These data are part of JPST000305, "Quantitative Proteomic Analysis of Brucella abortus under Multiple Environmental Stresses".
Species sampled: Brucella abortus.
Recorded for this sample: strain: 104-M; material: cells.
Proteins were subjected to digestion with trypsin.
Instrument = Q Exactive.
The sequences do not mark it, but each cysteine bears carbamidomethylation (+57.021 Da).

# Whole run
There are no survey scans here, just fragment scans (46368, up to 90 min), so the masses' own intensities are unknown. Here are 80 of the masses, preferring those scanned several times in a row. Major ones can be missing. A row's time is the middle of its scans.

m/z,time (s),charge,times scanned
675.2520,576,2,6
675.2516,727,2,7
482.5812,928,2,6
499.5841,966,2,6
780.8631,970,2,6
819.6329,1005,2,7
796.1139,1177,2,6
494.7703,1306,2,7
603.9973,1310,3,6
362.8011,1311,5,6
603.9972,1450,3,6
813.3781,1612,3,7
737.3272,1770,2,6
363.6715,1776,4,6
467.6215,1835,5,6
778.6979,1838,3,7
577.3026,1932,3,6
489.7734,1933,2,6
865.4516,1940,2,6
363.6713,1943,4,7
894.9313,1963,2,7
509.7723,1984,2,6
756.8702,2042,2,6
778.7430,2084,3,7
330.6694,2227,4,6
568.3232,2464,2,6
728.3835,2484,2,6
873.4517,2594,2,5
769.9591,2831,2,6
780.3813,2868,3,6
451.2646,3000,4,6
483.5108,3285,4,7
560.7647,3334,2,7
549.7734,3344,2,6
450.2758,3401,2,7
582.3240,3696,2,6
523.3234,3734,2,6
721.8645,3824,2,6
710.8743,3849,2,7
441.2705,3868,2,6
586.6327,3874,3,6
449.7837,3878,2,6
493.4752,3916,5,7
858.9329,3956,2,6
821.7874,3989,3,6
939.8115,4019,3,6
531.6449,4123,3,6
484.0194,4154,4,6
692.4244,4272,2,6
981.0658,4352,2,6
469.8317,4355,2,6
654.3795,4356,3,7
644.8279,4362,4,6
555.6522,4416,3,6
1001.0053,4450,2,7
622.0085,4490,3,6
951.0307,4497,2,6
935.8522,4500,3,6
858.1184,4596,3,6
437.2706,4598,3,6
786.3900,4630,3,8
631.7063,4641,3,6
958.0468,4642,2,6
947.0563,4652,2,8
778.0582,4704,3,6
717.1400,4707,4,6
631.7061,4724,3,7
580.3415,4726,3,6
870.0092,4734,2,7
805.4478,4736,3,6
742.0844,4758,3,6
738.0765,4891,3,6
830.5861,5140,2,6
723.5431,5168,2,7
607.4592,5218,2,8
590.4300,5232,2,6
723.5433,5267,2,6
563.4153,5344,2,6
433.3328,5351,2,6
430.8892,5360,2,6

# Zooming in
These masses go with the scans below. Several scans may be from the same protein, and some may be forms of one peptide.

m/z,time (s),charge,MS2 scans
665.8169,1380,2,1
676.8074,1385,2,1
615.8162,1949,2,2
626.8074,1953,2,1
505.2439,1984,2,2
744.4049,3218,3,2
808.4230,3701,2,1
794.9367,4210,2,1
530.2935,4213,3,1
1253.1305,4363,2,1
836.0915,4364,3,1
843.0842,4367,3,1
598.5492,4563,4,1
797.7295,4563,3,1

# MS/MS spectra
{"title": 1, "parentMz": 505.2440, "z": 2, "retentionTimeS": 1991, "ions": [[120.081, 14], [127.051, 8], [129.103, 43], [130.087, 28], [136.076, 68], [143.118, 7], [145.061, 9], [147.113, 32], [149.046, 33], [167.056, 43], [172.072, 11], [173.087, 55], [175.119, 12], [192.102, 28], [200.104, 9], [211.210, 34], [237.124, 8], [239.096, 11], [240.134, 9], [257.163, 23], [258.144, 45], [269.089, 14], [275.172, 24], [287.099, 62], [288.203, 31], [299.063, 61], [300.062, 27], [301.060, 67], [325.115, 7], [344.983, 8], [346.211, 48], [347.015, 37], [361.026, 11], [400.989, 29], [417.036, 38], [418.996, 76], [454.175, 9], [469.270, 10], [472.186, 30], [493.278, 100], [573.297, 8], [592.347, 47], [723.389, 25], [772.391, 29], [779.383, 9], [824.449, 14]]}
Assigned peaks:
147.113  y1+
275.172  y2+
346.211  y3+
493.278  y4+
592.347  y5+
723.389  y6+
287.099  b3+
129.103  y1-H2O+
130.087  y1-NH3+
257.163  y2-H2O+
258.144  y2-NH3+
269.089  b3-H2O+
145.061  a2+
120.081  F immonium
Proposed peptides:
1. DGNMVFAQK | 0.99
From: Acetylglutamate kinase (argB, Q576T8)

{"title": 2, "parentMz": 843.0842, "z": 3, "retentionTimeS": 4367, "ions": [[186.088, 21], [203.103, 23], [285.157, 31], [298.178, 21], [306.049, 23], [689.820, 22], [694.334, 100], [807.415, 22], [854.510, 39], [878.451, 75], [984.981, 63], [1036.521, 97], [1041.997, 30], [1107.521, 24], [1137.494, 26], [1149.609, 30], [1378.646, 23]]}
Assigned peaks:
694.334  y5+
807.415  y6+
878.451  y7+
1036.521  y9+
1149.609  y10+
984.981  y17++
1041.997  y18++
203.103  b2+
1137.494  b10+
1378.646  b12+
298.178  b3-H2O+
Proposed peptides:
1. TTLENPEMQAQLLSAALPYMQR plus a sodium ion in place of a proton (+21.982 Da), site not determined | 0.40
From: Acetylglutamate kinase (argB, Q576T8), if the peptide is right

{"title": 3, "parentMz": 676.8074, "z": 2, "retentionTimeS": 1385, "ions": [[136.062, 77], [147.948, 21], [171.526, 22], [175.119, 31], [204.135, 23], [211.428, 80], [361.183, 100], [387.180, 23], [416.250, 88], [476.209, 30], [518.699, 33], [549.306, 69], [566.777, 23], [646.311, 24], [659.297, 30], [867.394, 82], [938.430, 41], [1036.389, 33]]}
Assigned peaks:
204.135  y2+
867.394  y8+
938.430  y9+
1036.389  b10+
518.699  b10++
476.209  NPE[+21.9819]L internal
Proposed peptides:
1. YGGHAMGNPELGK and a sodium ion in place of a proton (+21.982 Da), position not fixed by the fragments | 0.40
From: Acetylglutamate kinase (argB, Q576T8), if the peptide is right

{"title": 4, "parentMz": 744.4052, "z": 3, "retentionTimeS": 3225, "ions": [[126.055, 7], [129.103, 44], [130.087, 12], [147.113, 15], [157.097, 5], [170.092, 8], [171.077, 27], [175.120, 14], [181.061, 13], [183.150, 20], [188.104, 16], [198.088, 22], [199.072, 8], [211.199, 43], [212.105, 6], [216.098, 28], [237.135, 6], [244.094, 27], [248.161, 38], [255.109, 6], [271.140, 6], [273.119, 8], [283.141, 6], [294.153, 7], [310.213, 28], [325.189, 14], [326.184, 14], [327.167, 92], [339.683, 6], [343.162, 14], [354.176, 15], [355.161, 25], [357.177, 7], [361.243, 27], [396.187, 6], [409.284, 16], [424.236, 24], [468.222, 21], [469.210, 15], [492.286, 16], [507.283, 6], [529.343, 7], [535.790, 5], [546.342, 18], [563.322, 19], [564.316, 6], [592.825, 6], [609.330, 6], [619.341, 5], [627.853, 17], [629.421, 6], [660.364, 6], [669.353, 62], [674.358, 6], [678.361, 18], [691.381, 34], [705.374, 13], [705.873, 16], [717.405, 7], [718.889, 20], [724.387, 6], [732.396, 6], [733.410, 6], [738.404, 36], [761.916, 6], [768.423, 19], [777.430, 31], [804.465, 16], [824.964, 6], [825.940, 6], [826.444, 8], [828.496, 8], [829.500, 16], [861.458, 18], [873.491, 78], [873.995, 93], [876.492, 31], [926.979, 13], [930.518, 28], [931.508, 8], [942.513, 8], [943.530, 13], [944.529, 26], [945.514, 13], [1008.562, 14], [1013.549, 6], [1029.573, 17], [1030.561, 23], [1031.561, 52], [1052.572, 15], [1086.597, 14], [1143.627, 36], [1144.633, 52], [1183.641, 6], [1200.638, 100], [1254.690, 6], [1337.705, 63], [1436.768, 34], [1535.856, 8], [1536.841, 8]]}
Assigned peaks:
147.113  y1+
248.161  y2+
361.243  y3+
492.286  y4+
563.322  y5+
691.381  y6+
804.465  y7+
1029.573  y9+
1086.597  y10+
1143.627  y11+
1200.638  y12+
1337.705  y13+
669.353  y13++
1436.768  y14+
718.889  y14++
768.423  y15++
824.964  y16++
873.491  y17++
930.518  y18++
1008.562  y20++
216.098  b2+
273.119  b3+
1031.561  b10+
129.103  y1-H2O+
130.087  y1-NH3+
674.358  y6-NH3+
198.088  b2-H2O+
199.072  b2-NH3+
255.109  b3-H2O+
354.176  b4-H2O+
355.161  b4-NH3+
468.222  b5-H2O+
469.210  b5-NH3+
678.361  b7-H2O+
777.430  b8-H2O+
876.492  b9-H2O+
1013.549  b10-H2O+
507.283  b10-H2O++
535.790  b11-H2O++
705.374  b15-H2O++
761.916  b16-H2O++
825.940  b17-H2O++
861.458  b18-H2O++
926.979  b19-H2O++
188.104  a2+
738.404  prec-H2O+++
157.097  GV internal
212.105  NP internal
237.135  VH internal
271.140  GVN internal
283.141  GPQ internal
310.213  PIV internal
325.189  NPI internal
409.284  PIVV internal
546.342  PIVVH internal
705.873  b15-H2O++ isotope
826.444  b17-H2O++ isotope
873.995  y17++ isotope
Proposed peptides:
1. QSGVNPIVVHGGGPQIQAMLTK | 0.99
From: Acetylglutamate kinase (argB, Q576T8)

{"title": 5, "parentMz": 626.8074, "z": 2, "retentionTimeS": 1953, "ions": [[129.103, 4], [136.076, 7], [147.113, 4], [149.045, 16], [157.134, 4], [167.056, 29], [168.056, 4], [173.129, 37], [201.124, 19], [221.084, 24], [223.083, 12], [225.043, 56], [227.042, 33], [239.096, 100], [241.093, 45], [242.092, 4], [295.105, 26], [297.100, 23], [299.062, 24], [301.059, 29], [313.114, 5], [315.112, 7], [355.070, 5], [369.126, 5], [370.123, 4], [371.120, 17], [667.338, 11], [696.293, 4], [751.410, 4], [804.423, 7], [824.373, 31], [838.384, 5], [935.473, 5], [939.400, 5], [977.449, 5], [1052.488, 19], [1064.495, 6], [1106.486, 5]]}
Assigned peaks:
147.113  y1+
824.373  y7+
939.400  y8+
1052.488  y9+
201.124  b2+
977.449  b9+
1106.486  b10+
129.103  y1-H2O+
173.129  a2+
Proposed peptides:
1. TVIDPDSNIEK + a sodium ion in place of a proton (+21.982 Da) (site open) | 0.90
From: Acetylglutamate kinase (argB, Q576T8)

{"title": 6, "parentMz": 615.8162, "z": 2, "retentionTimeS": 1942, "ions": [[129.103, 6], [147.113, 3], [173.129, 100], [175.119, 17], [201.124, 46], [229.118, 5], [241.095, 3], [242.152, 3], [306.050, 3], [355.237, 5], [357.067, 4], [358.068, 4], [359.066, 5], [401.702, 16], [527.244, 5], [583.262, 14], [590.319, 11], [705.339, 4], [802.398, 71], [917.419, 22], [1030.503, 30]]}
Relative to scan 5, this peptide measures about 21.98 Da lighter. Shared peaks include scan 5's b2+ and y1+. Moved by the same mass: that scan's y7+ to 802.398, y8+ to 917.419, y9+ to 1030.503.
Assigned peaks:
147.113  y1+
590.319  y5+
705.339  y6+
802.398  y7+
401.702  y7++
917.419  y8+
1030.503  y9+
201.124  b2+
129.103  y1-H2O+
173.129  a2+
229.118  ID internal
527.244  PDSNI internal
Proposed peptides:
1. TVIDPDSNIEK | 0.99
From: Acetylglutamate kinase (argB, Q576T8)

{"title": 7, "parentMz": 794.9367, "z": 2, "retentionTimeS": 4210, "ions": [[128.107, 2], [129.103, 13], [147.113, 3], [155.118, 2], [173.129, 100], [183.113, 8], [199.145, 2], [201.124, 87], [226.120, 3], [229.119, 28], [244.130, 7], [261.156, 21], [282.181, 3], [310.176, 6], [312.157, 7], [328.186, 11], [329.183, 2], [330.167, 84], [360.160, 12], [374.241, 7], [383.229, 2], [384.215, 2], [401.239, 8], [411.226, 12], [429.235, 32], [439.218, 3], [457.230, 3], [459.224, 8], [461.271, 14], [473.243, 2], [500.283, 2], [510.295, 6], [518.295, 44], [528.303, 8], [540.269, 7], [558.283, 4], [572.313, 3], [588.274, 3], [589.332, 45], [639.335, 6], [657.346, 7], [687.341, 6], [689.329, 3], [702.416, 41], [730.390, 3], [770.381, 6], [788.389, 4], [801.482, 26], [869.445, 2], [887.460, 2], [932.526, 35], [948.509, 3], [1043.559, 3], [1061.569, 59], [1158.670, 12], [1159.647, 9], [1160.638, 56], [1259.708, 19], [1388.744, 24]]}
Assigned peaks:
147.113  y1+
261.156  y2+
374.241  y3+
461.271  y4+
518.295  y5+
589.332  y6+
702.416  y7+
801.482  y8+
932.526  y9+
1061.569  y10+
1160.638  y11+
1259.708  y12+
1388.744  y13+
201.124  b2+
330.167  b3+
429.235  b4+
528.303  b5+
657.346  b6+
788.389  b7+
887.460  b8+
129.103  y1-H2O+
244.130  y2-NH3+
500.283  y5-H2O+
1043.559  y10-H2O+
183.113  b2-H2O+
312.157  b3-H2O+
411.226  b4-H2O+
510.295  b5-H2O+
639.335  b6-H2O+
770.381  b7-H2O+
869.445  b8-H2O+
173.129  a2+
401.239  a4+
199.145  VV internal
229.119  VE internal
310.176  VEV-H2O internal
328.186  VEV internal
329.183  LAGS internal
360.160  VEM internal
457.230  EVVE internal
473.243  EMVL internal
Proposed peptides:
1. TVEVVEMVLAGSINK | 0.99
From: Acetylglutamate kinase (argB, Q576T8)

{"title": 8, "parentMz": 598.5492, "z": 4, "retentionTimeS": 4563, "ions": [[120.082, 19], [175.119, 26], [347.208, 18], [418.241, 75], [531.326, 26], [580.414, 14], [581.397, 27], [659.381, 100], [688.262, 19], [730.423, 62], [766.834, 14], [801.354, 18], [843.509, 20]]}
Assigned peaks:
175.119  y1+
347.208  y3+
418.241  y4+
531.326  y5+
659.381  y7+
730.423  y8+
843.509  y9+
801.354  b7+
120.082  F immonium
Proposed peptides:
1. DGHTYNINADTFAGAIAGALAATR | 0.90
From: Acetylglutamate kinase (argB, Q576T8)

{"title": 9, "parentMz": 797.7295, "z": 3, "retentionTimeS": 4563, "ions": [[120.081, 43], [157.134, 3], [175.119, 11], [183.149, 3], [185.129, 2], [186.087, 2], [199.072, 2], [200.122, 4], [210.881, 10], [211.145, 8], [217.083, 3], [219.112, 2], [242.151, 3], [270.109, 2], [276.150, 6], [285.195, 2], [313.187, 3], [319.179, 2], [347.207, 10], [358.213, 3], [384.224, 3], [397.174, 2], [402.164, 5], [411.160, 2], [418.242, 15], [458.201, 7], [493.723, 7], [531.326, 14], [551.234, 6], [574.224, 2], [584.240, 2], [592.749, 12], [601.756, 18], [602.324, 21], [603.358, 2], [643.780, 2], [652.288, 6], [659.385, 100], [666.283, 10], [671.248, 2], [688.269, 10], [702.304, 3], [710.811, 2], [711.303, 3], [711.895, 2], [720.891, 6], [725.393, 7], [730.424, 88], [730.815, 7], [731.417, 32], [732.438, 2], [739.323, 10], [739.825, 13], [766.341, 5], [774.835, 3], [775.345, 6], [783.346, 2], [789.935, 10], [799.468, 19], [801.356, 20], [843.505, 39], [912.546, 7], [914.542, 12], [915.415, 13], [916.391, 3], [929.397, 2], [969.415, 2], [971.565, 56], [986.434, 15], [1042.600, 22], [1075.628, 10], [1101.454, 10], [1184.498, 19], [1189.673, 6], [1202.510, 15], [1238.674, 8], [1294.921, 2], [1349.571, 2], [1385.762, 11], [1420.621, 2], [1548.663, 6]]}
Same neutral mass as scan 8, in a different charge state and at about the same time. The peaks in common include that scan's b7+, y1+, y3+, y4+, y5+, y7+, y8+ and y9+.
Assigned peaks:
175.119  y1+
347.207  y3+
418.242  y4+
531.326  y5+
659.385  y7+
730.424  y8+
843.505  y9+
914.542  y10+
971.565  y11+
1042.600  y12+
1189.673  y13+
411.160  b4+
574.224  b5+
688.269  b6+
801.356  b7+
458.201  b8++
986.434  b9+
493.723  b9++
1101.454  b10+
551.234  b10++
1202.510  b11+
601.756  b11++
1349.571  b12+
1420.621  b13+
710.811  b13++
739.323  b14++
1548.663  b15+
774.835  b15++
671.248  b6-NH3+
783.346  b7-H2O+
969.415  b9-NH3+
1184.498  b11-H2O+
592.749  b11-H2O++
666.283  b12-H2O++
702.304  b13-NH3++
730.815  b14-NH3++
157.134  AI-CO internal
185.129  AI internal
186.087  NA internal
199.072  DT-H2O internal
217.083  DT internal
219.112  FA internal
242.151  GAI internal
313.187  AGAI internal
402.164  NADT internal
120.081  F immonium
739.825  b14++ isotope
Proposed peptides:
1. DGHTYNINADTFAGAIAGALAATR | 0.99
From: Acetylglutamate kinase (argB, Q576T8)

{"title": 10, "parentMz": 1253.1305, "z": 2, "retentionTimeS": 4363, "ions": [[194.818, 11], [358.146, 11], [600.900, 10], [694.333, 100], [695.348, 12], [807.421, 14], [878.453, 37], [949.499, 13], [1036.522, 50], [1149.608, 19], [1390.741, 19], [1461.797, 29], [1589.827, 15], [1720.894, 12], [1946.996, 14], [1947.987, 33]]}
Assigned peaks:
694.333  y5+
807.421  y6+
878.453  y7+
949.499  y8+
1036.522  y9+
1149.608  y10+
1390.741  y12+
1461.797  y13+
1589.827  y14+
1720.894  y15+
1946.996  y17+
358.146  PEM internal
Proposed peptides:
1. TTLENPEMQAQLLSAALPYMQR | 0.99
From: Acetylglutamate kinase (argB, Q576T8)

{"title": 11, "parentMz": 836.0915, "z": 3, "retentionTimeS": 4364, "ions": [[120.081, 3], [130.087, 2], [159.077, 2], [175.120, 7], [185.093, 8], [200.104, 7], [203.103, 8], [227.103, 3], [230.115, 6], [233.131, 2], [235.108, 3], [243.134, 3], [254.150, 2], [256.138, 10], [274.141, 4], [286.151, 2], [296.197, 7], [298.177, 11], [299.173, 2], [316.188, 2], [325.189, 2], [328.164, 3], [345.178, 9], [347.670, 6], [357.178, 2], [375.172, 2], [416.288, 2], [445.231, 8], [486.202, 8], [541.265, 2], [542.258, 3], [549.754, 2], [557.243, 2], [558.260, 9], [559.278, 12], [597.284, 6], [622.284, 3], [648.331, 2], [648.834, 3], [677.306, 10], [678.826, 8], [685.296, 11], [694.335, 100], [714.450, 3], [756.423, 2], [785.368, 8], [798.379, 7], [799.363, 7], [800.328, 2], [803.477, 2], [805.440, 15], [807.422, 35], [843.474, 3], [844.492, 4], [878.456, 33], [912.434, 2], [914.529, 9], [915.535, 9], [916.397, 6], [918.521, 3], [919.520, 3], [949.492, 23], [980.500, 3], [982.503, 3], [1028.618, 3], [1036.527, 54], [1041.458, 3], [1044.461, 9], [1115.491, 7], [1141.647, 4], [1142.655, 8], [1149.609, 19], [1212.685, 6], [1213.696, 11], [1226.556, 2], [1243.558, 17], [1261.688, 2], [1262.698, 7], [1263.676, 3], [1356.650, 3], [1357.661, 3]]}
Assigned peaks:
175.120  y1+
597.284  y4+
694.335  y5+
347.670  y5++
807.422  y6+
878.456  y7+
949.492  y8+
1036.527  y9+
1149.609  y10+
1262.698  y11+
203.103  b2+
316.188  b3+
445.231  b4+
559.278  b5+
785.368  b7+
1044.461  b9+
1115.491  b10+
1243.558  b11+
1356.650  b12+
286.151  y2-NH3+
677.306  y5-NH3+
185.093  b2-H2O+
298.177  b3-H2O+
541.265  b5-H2O+
159.077  SA internal
200.104  QA internal
227.103  PE internal
230.115  SAA internal
243.134  LE internal
328.164  QAQ internal
357.178  LEN internal
486.202  PEMQ internal
557.243  PEMQA internal
685.296  PEMQAQ internal
1357.661  b12+ isotope
Proposed peptides:
1. TTLENPEMQAQLLSAALPYMQR isolated at M+1 | 0.99
From: Acetylglutamate kinase (argB, Q576T8)

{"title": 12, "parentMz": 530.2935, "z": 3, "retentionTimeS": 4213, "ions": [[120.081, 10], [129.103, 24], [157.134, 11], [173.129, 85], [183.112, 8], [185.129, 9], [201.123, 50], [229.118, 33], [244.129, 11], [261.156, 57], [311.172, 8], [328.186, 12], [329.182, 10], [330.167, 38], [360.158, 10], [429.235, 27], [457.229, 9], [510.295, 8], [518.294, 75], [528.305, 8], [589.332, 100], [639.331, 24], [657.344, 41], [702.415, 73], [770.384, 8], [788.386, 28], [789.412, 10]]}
The same neutral mass as scan 7, in a different charge state and at about the same time. Shared peaks include scan 7's b4+, b5+, b6+, b7+, y2+, y5+, y6+ and y7+.
Assigned peaks:
261.156  y2+
518.294  y5+
589.332  y6+
702.415  y7+
201.123  b2+
330.167  b3+
429.235  b4+
528.305  b5+
657.344  b6+
788.386  b7+
129.103  y1-H2O+
244.129  y2-NH3+
183.112  b2-H2O+
510.295  b5-H2O+
639.331  b6-H2O+
173.129  a2+
157.134  LA-CO internal
185.129  LA internal
229.118  VE internal
328.186  VEV internal
329.182  LAGS internal
360.158  VEM internal
457.229  EVVE internal
Proposed peptides:
1. TVEVVEMVLAGSINK | 0.99
From: Acetylglutamate kinase (argB, Q576T8)

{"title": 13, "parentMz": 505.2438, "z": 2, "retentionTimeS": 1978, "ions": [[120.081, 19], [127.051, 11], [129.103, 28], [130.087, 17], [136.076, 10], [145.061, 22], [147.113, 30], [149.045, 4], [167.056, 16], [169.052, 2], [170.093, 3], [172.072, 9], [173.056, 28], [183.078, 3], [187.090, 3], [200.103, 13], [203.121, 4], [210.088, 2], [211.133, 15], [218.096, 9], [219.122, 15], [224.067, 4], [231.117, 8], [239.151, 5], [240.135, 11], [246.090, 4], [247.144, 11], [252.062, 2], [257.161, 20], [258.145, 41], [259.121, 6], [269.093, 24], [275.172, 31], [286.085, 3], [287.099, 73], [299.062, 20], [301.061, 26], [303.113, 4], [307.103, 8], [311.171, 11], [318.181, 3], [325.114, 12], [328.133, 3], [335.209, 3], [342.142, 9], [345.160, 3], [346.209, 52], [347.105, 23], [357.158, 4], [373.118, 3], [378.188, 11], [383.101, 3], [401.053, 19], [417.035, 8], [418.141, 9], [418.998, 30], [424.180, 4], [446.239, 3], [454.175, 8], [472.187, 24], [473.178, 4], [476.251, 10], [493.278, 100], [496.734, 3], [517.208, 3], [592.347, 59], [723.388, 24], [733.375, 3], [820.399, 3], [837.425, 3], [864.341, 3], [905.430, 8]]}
The same precursor as scan 1 and at about the same time. The peaks in common include that scan's b3+, y1+, y2+, y3+, y4+, y5+ and y6+.
Assigned peaks:
147.113  y1+
275.172  y2+
346.209  y3+
493.278  y4+
247.144  y4++
592.347  y5+
723.388  y6+
837.425  y7+
173.056  b2+
287.099  b3+
418.141  b4+
517.208  b5+
129.103  y1-H2O+
130.087  y1-NH3+
257.161  y2-H2O+
258.145  y2-NH3+
476.251  y4-NH3+
820.399  y7-NH3+
269.093  b3-H2O+
145.061  a2+
496.734  prec-NH3++
172.072  GN internal
200.103  AQ internal
203.121  MV-CO internal
218.096  NM-CO internal
231.117  MV internal
246.090  NM internal
303.113  GNM internal
318.181  VFA internal
345.160  NMV internal
378.188  MVF internal
446.239  VFAQ internal
120.081  F immonium
Proposed peptides:
1. DGNMVFAQK | 0.99
From: Acetylglutamate kinase (argB, Q576T8)

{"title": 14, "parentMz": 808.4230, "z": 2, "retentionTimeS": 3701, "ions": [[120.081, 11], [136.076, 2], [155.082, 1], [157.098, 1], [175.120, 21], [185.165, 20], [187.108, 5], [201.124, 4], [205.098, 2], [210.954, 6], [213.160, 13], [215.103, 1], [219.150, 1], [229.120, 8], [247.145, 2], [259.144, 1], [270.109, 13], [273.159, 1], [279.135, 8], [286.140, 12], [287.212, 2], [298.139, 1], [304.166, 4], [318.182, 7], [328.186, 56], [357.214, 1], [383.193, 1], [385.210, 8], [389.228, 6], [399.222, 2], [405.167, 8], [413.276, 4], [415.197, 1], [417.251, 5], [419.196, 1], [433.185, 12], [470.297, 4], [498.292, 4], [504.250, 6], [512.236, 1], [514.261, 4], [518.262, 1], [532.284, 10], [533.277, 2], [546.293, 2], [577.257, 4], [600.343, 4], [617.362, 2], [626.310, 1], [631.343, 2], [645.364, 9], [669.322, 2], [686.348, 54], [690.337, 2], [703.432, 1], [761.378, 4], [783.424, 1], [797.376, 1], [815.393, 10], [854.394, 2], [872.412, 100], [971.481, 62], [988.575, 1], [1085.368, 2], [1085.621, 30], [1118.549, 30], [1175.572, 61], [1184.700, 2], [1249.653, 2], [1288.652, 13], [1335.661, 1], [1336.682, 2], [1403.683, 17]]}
Assigned peaks:
175.120  y1+
518.262  y4+
686.348  y6+
815.393  y7+
872.412  y8+
971.481  y9+
1118.549  y10+
1175.572  y11+
1288.652  y12+
1403.683  y13+
213.160  b2+
328.186  b3+
498.292  b5+
645.364  b6+
669.322  y6-NH3+
797.376  y7-H2O+
854.394  y8-H2O+
185.165  a2+
470.297  a5+
157.098  VG internal
187.108  VD-CO internal
201.124  LD-CO internal
205.098  GF internal
215.103  VD internal
219.150  FV-CO internal
229.120  LD internal
247.145  FV internal
286.140  DLG internal
298.139  EPA internal
304.166  GFV internal
318.182  LGF internal
383.193  VGEP internal
399.222  LDLG internal
417.251  LGFV internal
512.236  PAEVD internal
120.081  F immonium
Proposed peptides:
1. VLDLGFVGEPAEVDR | 0.99
From: Acetylglutamate kinase (argB, Q576T8)

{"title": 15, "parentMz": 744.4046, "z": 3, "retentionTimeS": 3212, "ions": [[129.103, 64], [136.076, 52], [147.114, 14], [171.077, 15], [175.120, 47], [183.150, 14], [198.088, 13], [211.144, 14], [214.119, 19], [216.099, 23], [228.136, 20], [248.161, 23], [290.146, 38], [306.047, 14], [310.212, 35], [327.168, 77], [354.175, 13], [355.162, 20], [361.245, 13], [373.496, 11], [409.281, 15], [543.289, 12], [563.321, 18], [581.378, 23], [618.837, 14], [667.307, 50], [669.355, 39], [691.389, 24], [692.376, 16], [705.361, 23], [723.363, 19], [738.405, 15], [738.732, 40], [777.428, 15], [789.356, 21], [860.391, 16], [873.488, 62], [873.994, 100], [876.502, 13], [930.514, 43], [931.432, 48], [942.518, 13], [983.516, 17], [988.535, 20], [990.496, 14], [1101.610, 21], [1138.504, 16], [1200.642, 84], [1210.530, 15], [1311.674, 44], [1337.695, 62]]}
The same precursor as scan 4 and at about the same time. Recurring here: scan 4's y3+, y5+, y6+, y12+, y13+, y13++, y17++ and y18++.
Assigned peaks:
147.114  y1+
248.161  y2+
361.245  y3+
563.321  y5+
691.389  y6+
1200.642  y12+
1337.695  y13+
669.355  y13++
873.488  y17++
930.514  y18++
216.099  b2+
129.103  y1-H2O+
198.088  b2-H2O+
354.175  b4-H2O+
355.162  b4-NH3+
777.428  b8-H2O+
876.502  b9-H2O+
705.361  b15-H2O++
983.516  b20-H2O++
738.405  prec-H2O+++
738.732  prec-NH3+++
310.212  PIV internal
409.281  PIVV internal
873.994  y17++ isotope
Proposed peptides:
1. QSGVNPIVVHGGGPQIQAMLTK | 0.90
From: Acetylglutamate kinase (argB, Q576T8)

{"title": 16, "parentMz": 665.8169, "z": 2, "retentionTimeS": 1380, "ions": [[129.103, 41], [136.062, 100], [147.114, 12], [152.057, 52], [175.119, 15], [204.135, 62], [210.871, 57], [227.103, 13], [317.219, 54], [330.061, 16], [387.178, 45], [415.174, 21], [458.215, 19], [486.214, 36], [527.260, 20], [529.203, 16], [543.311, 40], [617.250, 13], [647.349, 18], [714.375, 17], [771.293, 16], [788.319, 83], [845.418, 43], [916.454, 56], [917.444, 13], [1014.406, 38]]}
Assigned peaks:
147.114  y1+
204.135  y2+
317.219  y3+
543.311  y5+
714.375  y7+
845.418  y8+
916.454  y9+
527.260  y10++
415.174  b4+
486.214  b5+
617.250  b6+
788.319  b8+
1014.406  b10+
129.103  y1-H2O+
771.293  b8-NH3+
387.178  a4+
458.215  a5+
227.103  PE internal
Proposed peptides:
1. YGGHAMGNPELGK | 0.99
From: Acetylglutamate kinase (argB, Q576T8)

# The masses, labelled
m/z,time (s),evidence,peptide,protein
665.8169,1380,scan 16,YGGHAMGNPELGK,argB
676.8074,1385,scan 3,"YGGHAMGNPELGK, carrying a sodium ion in place of a proton (+21.982 Da) at an undetermined site (only a guess)","argB, if the peptide is right"
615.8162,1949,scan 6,TVIDPDSNIEK,argB
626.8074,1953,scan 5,"TVIDPDSNIEK, carrying a sodium ion in place of a proton (+21.982 Da) at an undetermined site",argB
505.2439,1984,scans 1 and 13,DGNMVFAQK,argB
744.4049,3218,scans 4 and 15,QSGVNPIVVHGGGPQIQAMLTK,argB
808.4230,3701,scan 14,VLDLGFVGEPAEVDR,argB
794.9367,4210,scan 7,TVEVVEMVLAGSINK,argB
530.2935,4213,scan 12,TVEVVEMVLAGSINK,argB
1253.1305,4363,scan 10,TTLENPEMQAQLLSAALPYMQR,argB
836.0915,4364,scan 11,TTLENPEMQAQLLSAALPYMQR isolated at M+1,argB
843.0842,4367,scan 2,TTLENPEMQAQLLSAALPYMQR + a sodium ion in place of a proton (+21.982 Da) (site open) (only a guess),"argB, if the peptide is right"
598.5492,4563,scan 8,DGHTYNINADTFAGAIAGALAATR,argB
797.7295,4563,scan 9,DGHTYNINADTFAGAIAGALAATR,argB

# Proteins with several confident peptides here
- Scans 1, 4, 5, 6, 7, 8, 9, 10, 11, 12, 13, 14, 15 and 16: 8 peptides of Acetylglutamate kinase (argB, Q576T8). These scans cover residues 2-23, 33-45, 56-77, 95-109, 129-137, 141-166 and 189-212 of its 296 residues. Scans 2 and 3 may belong here too.